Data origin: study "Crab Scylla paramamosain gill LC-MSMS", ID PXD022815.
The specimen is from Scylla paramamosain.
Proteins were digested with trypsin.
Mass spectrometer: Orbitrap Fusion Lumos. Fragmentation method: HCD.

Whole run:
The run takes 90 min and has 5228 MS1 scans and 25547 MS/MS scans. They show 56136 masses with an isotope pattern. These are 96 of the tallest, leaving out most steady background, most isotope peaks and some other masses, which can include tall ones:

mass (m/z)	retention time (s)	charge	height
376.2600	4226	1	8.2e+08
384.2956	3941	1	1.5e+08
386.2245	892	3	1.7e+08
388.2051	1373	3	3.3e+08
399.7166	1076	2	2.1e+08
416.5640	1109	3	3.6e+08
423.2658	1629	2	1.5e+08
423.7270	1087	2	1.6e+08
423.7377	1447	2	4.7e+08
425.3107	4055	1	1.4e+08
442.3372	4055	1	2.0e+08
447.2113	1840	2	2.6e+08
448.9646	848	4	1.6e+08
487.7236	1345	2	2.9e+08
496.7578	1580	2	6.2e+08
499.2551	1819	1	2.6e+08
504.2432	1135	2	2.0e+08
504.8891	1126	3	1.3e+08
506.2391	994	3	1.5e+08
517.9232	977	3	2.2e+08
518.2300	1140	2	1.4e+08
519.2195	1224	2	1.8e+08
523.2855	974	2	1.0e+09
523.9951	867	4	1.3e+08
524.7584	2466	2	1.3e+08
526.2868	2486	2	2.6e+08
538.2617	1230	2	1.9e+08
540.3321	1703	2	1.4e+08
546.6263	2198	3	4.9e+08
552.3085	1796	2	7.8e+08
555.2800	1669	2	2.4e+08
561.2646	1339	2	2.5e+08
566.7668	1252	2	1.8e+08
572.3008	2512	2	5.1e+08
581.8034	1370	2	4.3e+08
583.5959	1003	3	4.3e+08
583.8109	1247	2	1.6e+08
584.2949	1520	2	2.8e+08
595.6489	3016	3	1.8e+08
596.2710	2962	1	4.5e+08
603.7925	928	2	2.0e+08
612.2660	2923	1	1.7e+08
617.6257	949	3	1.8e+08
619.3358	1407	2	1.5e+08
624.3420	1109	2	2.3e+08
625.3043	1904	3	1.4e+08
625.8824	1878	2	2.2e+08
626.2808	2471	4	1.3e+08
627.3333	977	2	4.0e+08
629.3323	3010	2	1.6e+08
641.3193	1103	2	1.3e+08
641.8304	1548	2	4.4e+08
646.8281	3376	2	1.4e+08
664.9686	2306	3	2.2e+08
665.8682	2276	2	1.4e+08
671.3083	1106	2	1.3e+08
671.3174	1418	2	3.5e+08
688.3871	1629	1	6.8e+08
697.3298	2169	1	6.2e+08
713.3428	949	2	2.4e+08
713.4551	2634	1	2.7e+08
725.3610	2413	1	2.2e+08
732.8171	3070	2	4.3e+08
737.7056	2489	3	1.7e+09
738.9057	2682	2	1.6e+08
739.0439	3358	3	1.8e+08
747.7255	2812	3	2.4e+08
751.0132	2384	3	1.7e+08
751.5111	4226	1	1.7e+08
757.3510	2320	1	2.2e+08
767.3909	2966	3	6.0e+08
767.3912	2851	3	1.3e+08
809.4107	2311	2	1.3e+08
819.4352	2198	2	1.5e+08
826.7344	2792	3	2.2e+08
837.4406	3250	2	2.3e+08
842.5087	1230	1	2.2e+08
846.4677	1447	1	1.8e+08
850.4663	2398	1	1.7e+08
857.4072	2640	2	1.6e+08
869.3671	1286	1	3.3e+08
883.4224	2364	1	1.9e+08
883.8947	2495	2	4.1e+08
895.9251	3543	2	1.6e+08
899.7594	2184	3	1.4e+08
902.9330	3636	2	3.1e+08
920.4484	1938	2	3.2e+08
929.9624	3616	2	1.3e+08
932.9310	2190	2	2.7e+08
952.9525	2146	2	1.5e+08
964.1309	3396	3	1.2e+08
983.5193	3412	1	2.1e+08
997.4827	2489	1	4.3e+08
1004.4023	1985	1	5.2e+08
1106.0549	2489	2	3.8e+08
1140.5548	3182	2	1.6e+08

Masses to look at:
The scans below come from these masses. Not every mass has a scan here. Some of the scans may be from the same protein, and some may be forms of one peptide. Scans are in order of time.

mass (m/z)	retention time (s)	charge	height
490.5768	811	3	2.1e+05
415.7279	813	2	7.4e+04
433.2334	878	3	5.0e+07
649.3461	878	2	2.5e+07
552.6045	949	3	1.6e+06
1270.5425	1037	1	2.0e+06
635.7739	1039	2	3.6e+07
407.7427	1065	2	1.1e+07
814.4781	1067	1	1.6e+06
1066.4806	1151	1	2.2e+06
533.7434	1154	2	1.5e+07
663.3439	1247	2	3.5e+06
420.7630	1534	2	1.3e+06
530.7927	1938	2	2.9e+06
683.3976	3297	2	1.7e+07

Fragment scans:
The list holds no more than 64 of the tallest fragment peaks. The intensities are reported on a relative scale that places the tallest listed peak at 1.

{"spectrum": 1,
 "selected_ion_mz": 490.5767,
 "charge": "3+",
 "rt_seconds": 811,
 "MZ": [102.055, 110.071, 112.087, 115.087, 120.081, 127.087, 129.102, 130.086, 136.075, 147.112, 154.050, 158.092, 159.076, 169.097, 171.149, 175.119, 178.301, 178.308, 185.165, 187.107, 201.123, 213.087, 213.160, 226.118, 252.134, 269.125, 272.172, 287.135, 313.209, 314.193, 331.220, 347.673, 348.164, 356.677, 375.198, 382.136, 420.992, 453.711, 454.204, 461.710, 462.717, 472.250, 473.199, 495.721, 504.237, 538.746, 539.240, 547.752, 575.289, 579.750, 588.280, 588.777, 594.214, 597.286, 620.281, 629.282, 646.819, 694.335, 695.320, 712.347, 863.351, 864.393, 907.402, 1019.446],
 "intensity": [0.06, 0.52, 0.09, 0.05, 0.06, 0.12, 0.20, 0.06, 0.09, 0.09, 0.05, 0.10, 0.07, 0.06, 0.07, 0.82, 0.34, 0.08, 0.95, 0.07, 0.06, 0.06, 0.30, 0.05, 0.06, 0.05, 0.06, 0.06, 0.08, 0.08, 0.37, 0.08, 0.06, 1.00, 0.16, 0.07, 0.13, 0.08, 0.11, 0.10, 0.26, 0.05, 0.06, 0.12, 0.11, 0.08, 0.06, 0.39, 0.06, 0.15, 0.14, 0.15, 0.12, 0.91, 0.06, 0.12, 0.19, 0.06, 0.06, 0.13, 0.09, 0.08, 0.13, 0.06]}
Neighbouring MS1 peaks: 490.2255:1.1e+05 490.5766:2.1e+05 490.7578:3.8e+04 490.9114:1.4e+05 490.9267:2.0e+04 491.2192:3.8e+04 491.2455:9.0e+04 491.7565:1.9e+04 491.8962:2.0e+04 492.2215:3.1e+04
Fragment ions:
175.119: y1
331.220: y2
575.289: y4
712.347: y5
356.677: y5++
462.717: y7++
579.750: y9++
629.282: y10++
213.160: b2
158.092: y1-NH3
313.209: y2-H2O
314.193: y2-NH3
694.335: y5-H2O
695.320: y5-NH3
347.673: y5-H2O++
348.164: y5-NH3++
907.402: y7-NH3
453.711: y7-H2O++
454.204: y7-NH3++
547.752: y9-CH4SO++
597.286: y10-CH4SO++
620.281: y10-H2O++
185.165: a2
169.097: int. VS-H2O
187.107: int. VS
213.087: int. PD
382.136: int. DHE
594.214: int. PDHED
102.055: imm(E)
110.071: imm(H)
112.087: imm(R-NH3)
Candidate peptides:
1. LVVSM[+15.9949]PDHEDRR, almost certain, 99%

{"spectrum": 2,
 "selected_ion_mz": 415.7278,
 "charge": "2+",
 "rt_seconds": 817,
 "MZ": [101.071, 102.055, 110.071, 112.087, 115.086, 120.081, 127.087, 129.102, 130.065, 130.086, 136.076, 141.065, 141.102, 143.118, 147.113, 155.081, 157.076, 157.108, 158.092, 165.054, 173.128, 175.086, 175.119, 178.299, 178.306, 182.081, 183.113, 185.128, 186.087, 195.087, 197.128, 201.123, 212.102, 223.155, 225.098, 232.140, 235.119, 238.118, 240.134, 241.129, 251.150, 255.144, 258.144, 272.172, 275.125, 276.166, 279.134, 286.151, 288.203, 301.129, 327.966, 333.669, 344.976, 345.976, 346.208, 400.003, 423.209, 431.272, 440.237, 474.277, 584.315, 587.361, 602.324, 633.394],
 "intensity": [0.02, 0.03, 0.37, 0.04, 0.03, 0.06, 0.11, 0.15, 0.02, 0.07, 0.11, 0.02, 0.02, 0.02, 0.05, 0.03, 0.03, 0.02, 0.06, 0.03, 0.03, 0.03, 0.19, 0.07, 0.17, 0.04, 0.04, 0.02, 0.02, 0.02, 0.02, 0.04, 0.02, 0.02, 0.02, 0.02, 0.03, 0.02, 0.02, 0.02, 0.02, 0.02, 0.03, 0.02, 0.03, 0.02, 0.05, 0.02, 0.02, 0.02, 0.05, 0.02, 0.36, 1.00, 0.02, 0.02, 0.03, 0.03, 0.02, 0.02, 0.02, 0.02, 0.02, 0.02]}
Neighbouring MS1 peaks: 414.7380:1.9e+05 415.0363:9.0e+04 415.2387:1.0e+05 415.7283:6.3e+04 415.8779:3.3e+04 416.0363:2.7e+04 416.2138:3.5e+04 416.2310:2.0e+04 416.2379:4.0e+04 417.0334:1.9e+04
Fragment ions:
175.119: y1
232.140: y2
474.277: y4
587.361: y5
157.108: y1-H2O
158.092: y1-NH3
102.055: imm(E)
112.087: imm(R-NH3)
Candidate peptides:
1. NELAK[+43.0058]GR, less likely, 20%
2. [+43.0058]-NELAKGR, less likely, 10%
Localization is not certain.

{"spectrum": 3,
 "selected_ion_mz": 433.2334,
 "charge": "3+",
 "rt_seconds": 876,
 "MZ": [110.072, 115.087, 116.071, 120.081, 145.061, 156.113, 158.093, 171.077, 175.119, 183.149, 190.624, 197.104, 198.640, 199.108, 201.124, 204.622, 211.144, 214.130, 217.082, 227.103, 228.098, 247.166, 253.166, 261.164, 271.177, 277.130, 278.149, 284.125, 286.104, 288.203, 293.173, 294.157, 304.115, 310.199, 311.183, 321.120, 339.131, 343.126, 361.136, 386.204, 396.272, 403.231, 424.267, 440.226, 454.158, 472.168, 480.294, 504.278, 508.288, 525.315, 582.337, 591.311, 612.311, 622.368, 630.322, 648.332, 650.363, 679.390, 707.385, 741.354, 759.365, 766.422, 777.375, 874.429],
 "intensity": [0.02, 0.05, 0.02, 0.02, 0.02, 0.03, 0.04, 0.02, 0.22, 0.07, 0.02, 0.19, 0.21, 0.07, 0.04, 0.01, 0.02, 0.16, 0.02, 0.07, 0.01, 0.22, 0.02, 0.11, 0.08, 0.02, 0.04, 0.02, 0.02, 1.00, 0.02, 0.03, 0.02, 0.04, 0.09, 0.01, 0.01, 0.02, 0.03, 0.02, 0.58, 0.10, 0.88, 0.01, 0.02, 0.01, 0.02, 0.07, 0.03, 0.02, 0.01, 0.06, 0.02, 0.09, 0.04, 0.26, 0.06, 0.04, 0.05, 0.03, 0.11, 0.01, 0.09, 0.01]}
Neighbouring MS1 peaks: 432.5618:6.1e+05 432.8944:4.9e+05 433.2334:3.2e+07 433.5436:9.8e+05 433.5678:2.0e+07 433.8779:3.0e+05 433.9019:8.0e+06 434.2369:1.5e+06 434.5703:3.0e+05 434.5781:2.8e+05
Fragment ions:
175.119: y1
288.203: y2
403.231: y3
504.278: y4
591.311: y5
648.332: y6
777.375: y7
874.429: y8
214.130: b2
311.183: b3
424.267: b4
261.164: b5++
650.363: b6
707.385: b7
158.093: y1-NH3
271.177: y2-NH3
386.204: y3-NH3
630.322: y6-H2O
759.365: y7-H2O
197.104: b2-NH3
293.173: b3-H2O
294.157: b3-NH3
396.272: a4
622.368: a6
679.390: a7
145.061: int. GS
183.149: int. PL-CO
199.108: int. PE-CO
211.144: int. PL
217.082: int. TD
227.103: int. PE
284.125: int. PEG
286.104: int. STD-H2O
304.115: int. STD
361.136: int. GSTD
Candidate peptides:
1. GRPLPEGSTDIR, almost certain, 99%

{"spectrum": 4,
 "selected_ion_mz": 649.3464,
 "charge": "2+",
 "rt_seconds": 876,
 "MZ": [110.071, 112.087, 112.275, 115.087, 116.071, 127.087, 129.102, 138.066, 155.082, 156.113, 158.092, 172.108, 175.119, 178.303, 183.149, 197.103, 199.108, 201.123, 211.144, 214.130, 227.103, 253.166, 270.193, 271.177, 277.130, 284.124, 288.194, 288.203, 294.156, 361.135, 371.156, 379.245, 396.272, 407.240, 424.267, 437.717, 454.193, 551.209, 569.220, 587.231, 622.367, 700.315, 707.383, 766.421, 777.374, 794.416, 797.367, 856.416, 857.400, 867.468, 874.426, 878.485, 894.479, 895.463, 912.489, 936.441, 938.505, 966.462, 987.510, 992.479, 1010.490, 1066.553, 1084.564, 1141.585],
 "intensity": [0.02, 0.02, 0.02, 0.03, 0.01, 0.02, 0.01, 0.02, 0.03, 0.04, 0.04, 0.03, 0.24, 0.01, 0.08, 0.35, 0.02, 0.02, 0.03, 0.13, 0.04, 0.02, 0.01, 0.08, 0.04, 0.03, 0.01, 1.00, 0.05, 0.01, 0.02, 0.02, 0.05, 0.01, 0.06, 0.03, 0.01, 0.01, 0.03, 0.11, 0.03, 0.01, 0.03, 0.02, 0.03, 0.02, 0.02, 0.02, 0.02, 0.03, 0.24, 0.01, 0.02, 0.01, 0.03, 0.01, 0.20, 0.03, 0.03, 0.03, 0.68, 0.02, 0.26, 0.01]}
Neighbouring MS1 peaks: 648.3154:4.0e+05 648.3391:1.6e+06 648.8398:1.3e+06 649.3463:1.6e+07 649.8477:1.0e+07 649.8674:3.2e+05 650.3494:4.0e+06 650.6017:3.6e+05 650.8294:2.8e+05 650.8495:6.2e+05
Same neutral mass as scan 3, in a different charge state and at about the same time. Shared peaks include that scan's b2, b4, b7, y1, y2, y7 and y8.
Fragment ions:
175.119: y1
288.203: y2
777.374: y7
874.426: y8
437.717: y8++
987.510: y9
1084.564: y10
214.130: b2
424.267: b4
707.383: b7
794.416: b8
895.463: b9
1010.490: b10
158.092: y1-NH3
270.193: y2-H2O
271.177: y2-NH3
856.416: y8-H2O
857.400: y8-NH3
1066.553: y10-H2O
197.103: b2-NH3
294.156: b3-NH3
407.240: b4-NH3
992.479: b10-H2O
396.272: a4
766.421: a8
867.468: a9
183.149: int. PL-CO
199.108: int. PE-CO
211.144: int. PL
227.103: int. PE
284.124: int. PEG
361.135: int. GSTD
371.156: int. PEGS
587.231: int. PEGSTD
112.087: imm(R-NH3)
Candidate peptides:
1. GRPLPEGSTDIR, almost certain, 99%

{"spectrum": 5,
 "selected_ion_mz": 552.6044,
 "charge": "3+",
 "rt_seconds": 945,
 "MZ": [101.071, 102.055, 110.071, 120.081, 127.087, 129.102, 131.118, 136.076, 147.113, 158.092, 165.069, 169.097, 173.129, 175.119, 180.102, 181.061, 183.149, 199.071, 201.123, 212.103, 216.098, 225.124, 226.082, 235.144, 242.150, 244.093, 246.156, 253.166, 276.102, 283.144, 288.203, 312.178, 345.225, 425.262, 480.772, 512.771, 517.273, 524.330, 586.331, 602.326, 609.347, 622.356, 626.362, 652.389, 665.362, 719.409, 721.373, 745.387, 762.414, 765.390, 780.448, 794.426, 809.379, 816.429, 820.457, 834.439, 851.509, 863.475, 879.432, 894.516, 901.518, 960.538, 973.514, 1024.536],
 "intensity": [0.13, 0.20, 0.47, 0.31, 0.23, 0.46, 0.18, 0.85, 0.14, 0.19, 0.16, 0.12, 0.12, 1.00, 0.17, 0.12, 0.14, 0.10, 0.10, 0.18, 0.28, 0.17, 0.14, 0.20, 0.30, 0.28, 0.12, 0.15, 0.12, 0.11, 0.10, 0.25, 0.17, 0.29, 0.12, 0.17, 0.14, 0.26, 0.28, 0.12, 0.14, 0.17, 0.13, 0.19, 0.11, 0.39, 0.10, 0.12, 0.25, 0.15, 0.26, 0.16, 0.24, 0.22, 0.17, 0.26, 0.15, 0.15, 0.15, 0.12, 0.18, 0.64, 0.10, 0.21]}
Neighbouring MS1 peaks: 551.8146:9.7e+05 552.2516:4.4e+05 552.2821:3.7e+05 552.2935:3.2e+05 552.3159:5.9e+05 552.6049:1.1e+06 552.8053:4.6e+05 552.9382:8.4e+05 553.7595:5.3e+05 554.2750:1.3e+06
Fragment ions:
175.119: y1
312.178: y2
425.262: y3
524.330: y4
652.389: y5
780.448: y6
1024.536: y8
512.771: y8++
244.093: b2
158.092: y1-NH3
960.538: y8-CH4SO
480.772: y8-CH4SO++
226.082: b2-H2O
216.098: a2
101.071: imm(Q)
102.055: imm(E)
110.071: imm(H)
Candidate peptides:
1. NEIM[+15.9949]QPM[+15.9949]QQVLHR, almost certain, 99%

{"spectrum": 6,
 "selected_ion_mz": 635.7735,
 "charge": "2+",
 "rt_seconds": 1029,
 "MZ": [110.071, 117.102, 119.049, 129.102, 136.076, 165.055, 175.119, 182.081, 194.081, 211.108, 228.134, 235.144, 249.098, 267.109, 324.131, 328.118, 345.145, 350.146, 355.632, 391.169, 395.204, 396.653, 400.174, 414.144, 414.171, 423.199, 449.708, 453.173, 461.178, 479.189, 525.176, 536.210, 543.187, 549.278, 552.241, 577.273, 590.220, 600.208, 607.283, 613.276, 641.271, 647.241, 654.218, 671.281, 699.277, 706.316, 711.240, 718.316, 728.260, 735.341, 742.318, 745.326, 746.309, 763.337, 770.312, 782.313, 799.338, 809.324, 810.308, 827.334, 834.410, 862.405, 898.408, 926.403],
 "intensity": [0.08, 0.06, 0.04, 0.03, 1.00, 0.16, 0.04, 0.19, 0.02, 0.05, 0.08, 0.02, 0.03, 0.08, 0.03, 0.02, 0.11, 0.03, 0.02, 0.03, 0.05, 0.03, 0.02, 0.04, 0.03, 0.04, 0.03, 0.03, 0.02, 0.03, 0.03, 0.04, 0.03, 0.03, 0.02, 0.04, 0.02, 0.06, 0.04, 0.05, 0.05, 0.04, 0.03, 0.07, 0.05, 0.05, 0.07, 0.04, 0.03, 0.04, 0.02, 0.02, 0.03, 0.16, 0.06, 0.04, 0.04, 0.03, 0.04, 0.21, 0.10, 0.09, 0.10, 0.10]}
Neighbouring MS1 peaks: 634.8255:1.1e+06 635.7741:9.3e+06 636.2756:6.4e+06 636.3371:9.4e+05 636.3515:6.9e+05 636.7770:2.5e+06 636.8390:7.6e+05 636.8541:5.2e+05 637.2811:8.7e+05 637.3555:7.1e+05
Fragment ions:
182.081: y1
345.145: y2
228.134: b2
641.271: b5
770.312: b6
827.334: b7
414.171: b7++
926.403: b8
211.108: b2-NH3
577.273: b5-CH4SO
706.316: b6-CH4SO
763.337: b7-CH4SO
809.324: b7-H2O
810.308: b7-NH3
862.405: b8-CH4SO
613.276: a5
742.318: a6
799.338: a7
898.408: a8
249.098: int. EH-H2O
267.109: int. EH
324.131: int. HEG
414.144: int. M[+15.9949]EH
423.199: int. HEGV
453.173: int. EHEG
543.187: int. M[+15.9949]EHE
110.071: imm(H)
136.076: imm(Y)
Candidate peptides:
1. VQM[+15.9949]EHEGVYY, almost certain, 99%

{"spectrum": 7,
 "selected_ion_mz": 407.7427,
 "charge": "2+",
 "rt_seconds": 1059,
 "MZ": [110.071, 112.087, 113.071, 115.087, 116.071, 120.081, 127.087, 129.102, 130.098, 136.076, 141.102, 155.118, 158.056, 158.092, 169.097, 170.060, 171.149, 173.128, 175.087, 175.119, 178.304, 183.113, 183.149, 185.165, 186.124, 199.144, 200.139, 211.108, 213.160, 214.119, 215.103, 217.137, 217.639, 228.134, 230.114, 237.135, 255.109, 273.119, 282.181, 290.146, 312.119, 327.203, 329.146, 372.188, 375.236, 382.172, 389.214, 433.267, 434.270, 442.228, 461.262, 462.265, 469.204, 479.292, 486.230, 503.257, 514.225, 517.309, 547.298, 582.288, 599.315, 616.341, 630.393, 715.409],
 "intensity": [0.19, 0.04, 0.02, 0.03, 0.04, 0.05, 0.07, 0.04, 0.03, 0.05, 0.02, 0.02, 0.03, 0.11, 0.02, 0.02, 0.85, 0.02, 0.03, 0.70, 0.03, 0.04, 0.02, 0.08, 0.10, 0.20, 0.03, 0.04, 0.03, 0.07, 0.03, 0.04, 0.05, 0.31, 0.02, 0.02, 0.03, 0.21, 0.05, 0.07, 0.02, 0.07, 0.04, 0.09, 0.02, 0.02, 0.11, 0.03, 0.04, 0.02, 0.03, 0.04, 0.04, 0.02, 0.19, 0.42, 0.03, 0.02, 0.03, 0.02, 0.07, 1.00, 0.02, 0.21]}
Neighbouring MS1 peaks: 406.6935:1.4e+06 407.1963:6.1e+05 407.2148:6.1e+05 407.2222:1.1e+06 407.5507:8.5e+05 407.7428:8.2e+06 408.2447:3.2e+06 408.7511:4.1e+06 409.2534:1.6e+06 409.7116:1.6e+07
Fragment ions:
175.119: y1
290.146: y2
389.214: y3
503.257: y4
616.341: y5
715.409: y6
199.144: b2
158.092: y1-NH3
273.119: y2-NH3
372.188: y3-NH3
486.230: y4-NH3
599.315: y5-NH3
171.149: a2
185.165: int. VL-CO
186.124: int. NV-CO
200.139: int. LN-CO
213.160: int. VL
214.119: int. NV
215.103: int. VD
228.134: int. LN
327.203: int. VLN
329.146: int. NVD
442.228: int. LNVD
112.087: imm(R-NH3)
Candidate peptides:
1. VVLNVDR, almost certain, 99%

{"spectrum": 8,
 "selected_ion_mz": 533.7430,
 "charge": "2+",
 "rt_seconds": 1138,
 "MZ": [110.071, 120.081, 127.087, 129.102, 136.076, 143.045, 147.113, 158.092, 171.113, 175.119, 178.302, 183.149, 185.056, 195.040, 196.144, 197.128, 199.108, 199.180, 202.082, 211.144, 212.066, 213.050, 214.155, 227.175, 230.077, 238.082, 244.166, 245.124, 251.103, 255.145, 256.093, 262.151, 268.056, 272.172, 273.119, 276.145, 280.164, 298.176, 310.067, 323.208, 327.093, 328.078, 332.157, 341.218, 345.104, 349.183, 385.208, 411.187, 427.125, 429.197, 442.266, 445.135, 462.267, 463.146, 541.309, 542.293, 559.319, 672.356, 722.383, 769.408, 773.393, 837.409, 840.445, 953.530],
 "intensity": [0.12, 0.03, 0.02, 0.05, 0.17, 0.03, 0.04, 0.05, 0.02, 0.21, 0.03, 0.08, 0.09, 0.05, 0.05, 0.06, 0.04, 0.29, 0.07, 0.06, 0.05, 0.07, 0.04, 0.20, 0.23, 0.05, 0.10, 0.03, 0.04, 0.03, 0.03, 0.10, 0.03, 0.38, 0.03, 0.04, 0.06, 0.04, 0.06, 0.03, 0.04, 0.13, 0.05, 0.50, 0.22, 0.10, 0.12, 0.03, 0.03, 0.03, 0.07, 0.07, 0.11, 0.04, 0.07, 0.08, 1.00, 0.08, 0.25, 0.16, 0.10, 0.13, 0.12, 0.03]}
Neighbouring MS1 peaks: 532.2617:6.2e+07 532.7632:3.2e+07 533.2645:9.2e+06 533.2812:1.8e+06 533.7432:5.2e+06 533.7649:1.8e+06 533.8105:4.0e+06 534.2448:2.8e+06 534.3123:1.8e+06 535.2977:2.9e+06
Fragment ions:
175.119: y1
262.151: y2
349.183: y3
462.267: y4
559.319: y5
280.164: y5++
722.383: y6
837.409: y7
230.077: b2
345.104: b3
158.092: y1-NH3
245.124: y2-NH3
332.157: y3-NH3
541.309: y5-H2O
542.293: y5-NH3
212.066: b2-H2O
213.050: b2-NH3
327.093: b3-H2O
328.078: b3-NH3
202.082: a2
183.149: int. PL-CO
211.144: int. PL
298.176: int. PLS
385.208: int. PLSS
136.076: imm(Y)
Candidate peptides:
1. DNDYPLSSR, almost certain, 99%

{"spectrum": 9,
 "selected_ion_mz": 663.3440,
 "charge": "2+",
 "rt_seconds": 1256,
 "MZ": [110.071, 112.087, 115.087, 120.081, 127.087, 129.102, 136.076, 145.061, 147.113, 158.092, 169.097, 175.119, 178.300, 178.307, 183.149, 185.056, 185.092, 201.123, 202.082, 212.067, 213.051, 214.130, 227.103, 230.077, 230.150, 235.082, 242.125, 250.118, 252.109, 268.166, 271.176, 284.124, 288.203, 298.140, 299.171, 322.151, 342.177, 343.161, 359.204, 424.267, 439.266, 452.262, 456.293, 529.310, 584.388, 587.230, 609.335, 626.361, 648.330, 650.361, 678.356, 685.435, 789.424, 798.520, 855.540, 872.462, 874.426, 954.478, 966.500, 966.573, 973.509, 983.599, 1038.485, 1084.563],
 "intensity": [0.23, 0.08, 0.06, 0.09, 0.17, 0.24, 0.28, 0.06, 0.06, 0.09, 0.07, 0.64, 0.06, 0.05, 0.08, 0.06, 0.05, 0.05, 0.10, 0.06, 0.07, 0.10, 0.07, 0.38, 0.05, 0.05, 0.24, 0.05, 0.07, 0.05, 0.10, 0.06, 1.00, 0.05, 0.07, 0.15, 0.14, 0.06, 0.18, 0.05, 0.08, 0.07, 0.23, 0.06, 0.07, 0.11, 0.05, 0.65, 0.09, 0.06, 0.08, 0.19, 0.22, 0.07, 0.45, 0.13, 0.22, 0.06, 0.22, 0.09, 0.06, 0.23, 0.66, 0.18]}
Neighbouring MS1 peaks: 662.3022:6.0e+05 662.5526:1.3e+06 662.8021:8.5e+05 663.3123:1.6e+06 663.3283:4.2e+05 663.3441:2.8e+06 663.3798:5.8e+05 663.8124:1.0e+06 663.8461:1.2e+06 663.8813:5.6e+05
Fragment ions:
175.119: y1
288.203: y2
648.330: y6
874.426: y8
1084.563: y10
242.125: b2
452.262: b4
678.356: b6
1038.485: b10
158.092: y1-NH3
271.176: y2-NH3
322.151: b3-NH3
214.130: a2
424.267: a4
650.361: a6
284.124: int. PEG
587.230: int. PEGSTD
112.087: imm(R-NH3)
Candidate peptides:
1. [+27.9949]-GRPLPEGSTDIR, less likely, 35%

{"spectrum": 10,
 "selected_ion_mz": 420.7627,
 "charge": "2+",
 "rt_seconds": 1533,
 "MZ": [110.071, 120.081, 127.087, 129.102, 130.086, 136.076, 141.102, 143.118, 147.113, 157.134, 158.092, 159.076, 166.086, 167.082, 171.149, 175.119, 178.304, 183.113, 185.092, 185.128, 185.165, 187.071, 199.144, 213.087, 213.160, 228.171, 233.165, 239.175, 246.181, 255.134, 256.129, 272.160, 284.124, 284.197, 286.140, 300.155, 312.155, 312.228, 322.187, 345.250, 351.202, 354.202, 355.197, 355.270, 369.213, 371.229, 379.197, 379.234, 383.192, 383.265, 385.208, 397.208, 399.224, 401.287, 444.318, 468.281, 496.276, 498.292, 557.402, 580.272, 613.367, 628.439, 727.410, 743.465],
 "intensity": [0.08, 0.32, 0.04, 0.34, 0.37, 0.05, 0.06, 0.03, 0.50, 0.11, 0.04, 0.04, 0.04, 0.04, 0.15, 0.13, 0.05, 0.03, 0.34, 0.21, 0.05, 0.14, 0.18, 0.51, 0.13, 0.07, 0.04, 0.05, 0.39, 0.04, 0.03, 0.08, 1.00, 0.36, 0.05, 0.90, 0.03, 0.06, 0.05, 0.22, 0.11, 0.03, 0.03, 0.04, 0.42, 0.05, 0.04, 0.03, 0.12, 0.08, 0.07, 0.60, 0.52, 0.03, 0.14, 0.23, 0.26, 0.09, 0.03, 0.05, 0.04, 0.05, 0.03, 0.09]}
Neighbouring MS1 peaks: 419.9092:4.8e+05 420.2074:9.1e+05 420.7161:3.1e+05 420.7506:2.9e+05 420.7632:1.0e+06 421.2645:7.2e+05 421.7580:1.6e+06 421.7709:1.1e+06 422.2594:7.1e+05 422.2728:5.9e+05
Fragment ions:
147.113: y1
246.181: y2
345.250: y3
444.318: y4
557.402: y5
628.439: y6
743.465: y7
213.087: b2
284.124: b3
397.208: b4
496.276: b5
129.102: y1-H2O
130.086: y1-NH3
228.171: y2-H2O
379.197: b4-H2O
185.092: a2
256.129: a3
369.213: a4
468.281: a5
157.134: int. AI-CO
159.076: int. DA-CO
171.149: int. VV-CO
185.128: int. AI
185.165: int. IV-CO
187.071: int. DA
199.144: int. VV
213.160: int. IV
284.197: int. AIV
300.155: int. DAI
312.228: int. IVV
383.265: int. AIVV
399.224: int. DAIV
Candidate peptides:
1. PDAIVVVK, almost certain, 99%

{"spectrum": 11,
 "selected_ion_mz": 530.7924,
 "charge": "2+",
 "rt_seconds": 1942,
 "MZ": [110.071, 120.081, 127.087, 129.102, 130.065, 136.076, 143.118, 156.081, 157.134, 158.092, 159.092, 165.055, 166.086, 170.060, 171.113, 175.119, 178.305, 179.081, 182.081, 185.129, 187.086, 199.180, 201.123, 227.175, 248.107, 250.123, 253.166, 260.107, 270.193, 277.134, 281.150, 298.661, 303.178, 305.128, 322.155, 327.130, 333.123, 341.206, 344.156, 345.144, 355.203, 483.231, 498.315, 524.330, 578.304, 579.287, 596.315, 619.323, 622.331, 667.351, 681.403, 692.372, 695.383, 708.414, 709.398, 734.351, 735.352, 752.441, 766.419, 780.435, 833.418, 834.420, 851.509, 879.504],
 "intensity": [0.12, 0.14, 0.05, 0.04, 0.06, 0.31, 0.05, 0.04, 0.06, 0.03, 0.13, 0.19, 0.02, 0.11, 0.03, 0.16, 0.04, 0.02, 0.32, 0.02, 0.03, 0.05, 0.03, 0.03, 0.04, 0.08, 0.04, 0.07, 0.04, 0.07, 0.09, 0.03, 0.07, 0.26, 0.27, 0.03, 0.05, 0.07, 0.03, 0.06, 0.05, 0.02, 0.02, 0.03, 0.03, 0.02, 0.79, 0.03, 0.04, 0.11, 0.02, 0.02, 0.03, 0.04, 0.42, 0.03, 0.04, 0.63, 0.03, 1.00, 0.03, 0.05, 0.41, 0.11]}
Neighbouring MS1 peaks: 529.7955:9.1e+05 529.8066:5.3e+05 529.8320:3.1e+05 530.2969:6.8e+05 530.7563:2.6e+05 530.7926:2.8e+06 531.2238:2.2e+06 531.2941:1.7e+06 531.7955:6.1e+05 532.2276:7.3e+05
Fragment ions:
182.081: y1
281.150: y2
270.193: b2
596.315: b6
298.661: b6++
709.398: b7
355.203: b7++
780.435: b8
879.504: b9
253.166: b2-NH3
578.304: b6-H2O
579.287: b6-NH3
692.372: b7-NH3
681.403: a7
752.441: a8
851.509: a9
143.118: int. AV-CO
157.134: int. LA-CO
171.113: int. AV
185.129: int. LA
327.130: int. GPGD
136.076: imm(Y)
Candidate peptides:
1. LRGPGDLAVY, almost certain, 99%

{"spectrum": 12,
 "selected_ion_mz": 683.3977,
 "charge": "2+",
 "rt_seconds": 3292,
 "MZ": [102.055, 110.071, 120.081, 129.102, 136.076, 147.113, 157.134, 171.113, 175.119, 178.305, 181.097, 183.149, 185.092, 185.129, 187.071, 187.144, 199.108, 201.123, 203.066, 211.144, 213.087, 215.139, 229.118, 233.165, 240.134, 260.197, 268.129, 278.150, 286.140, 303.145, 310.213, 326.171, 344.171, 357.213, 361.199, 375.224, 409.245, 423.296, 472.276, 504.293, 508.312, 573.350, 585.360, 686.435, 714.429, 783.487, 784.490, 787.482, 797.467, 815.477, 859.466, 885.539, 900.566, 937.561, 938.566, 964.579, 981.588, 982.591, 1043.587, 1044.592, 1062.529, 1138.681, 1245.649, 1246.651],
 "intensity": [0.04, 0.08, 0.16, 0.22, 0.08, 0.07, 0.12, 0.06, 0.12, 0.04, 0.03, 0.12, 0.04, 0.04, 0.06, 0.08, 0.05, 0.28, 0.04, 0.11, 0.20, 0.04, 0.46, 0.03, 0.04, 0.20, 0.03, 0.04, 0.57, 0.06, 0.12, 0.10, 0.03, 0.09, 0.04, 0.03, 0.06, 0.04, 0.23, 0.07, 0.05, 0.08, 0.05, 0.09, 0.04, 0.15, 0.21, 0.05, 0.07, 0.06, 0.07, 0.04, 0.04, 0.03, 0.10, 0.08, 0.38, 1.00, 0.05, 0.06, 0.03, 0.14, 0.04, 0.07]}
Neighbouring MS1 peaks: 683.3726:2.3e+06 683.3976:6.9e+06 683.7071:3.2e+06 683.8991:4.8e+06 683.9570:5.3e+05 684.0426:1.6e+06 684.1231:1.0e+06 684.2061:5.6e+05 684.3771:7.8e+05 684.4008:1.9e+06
Fragment ions:
175.119: y1
361.199: y2
573.350: y4
686.435: y5
783.487: y6
981.588: y8
229.118: b2
286.140: b3
344.171: y2-NH3
268.129: b3-H2O
201.123: a2
310.213: int. PIV
409.245: int. PTPI
423.296: int. PIVL
508.312: int. PTPIV
102.055: imm(E)
Candidate peptides:
1. VEGVPTPIVLWR, almost certain, 99%
Probably co-isolated: ALYRPITLDSDAFLPDIK/3 at m/z 683.37, with y1 147.113, b2 185.129, y2 260.197, y3 375.224, y4 472.276, b4 504.293, y5 585.360, b6 714.429, b7 815.477, b9 1043.587, b11 1245.649

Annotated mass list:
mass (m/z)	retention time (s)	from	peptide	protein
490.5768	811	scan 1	LVVSM[+15.9949]PDHEDRR	Basement membrane-specific heparan sulfate proteoglycan core protein-like (A0AAW0UHW4)
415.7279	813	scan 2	NELAK[+43.0058]GR (only a guess)	Basement membrane-specific heparan sulfate proteoglycan core protein-like (A0AAW0UHW4), if the peptide is right
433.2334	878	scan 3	GRPLPEGSTDIR	Basement membrane-specific heparan sulfate proteoglycan core protein-like (A0AAW0UHW4)
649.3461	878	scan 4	GRPLPEGSTDIR	Basement membrane-specific heparan sulfate proteoglycan core protein-like (A0AAW0UHW4)
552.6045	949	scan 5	NEIM[+15.9949]QPM[+15.9949]QQVLHR	Basement membrane-specific heparan sulfate proteoglycan core protein-like (A0AAW0UHW4)
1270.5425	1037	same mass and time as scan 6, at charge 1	VQM[+15.9949]EHEGVYY	Basement membrane-specific heparan sulfate proteoglycan core protein-like (A0AAW0UHW4)
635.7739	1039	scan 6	VQM[+15.9949]EHEGVYY	Basement membrane-specific heparan sulfate proteoglycan core protein-like (A0AAW0UHW4)
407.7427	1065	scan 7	VVLNVDR	Basement membrane-specific heparan sulfate proteoglycan core protein-like (A0AAW0UHW4)
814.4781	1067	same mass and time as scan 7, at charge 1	VVLNVDR	Basement membrane-specific heparan sulfate proteoglycan core protein-like (A0AAW0UHW4)
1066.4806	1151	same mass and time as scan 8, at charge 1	DNDYPLSSR	Basement membrane-specific heparan sulfate proteoglycan core protein-like (A0AAW0UHW4)
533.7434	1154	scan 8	DNDYPLSSR	Basement membrane-specific heparan sulfate proteoglycan core protein-like (A0AAW0UHW4)
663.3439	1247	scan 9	[+27.9949]-GRPLPEGSTDIR (only a guess)	Basement membrane-specific heparan sulfate proteoglycan core protein-like (A0AAW0UHW4), if the peptide is right
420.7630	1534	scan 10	PDAIVVVK	Basement membrane-specific heparan sulfate proteoglycan core protein-like (A0AAW0UHW4)
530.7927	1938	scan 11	LRGPGDLAVY	Basement membrane-specific heparan sulfate proteoglycan core protein-like (A0AAW0UHW4)
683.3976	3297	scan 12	VEGVPTPIVLWR	Basement membrane-specific heparan sulfate proteoglycan core protein-like (A0AAW0UHW4)

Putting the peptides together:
- Scans 1, 3, 4, 5, 6, 7, 8, 10, 11 and 12: 9 peptides of Basement membrane-specific heparan sulfate proteoglycan core protein-like (O3P69_003489, A0AAW0UHW4). These scans cover residues 117-129, 153-164, 1676-1687, 1695-1704, 1993-2004, 2053-2060, 2130-2138, 2153-2159 and 2162-2171 of its 2412 residues. Scans 2 and 9 may belong here too.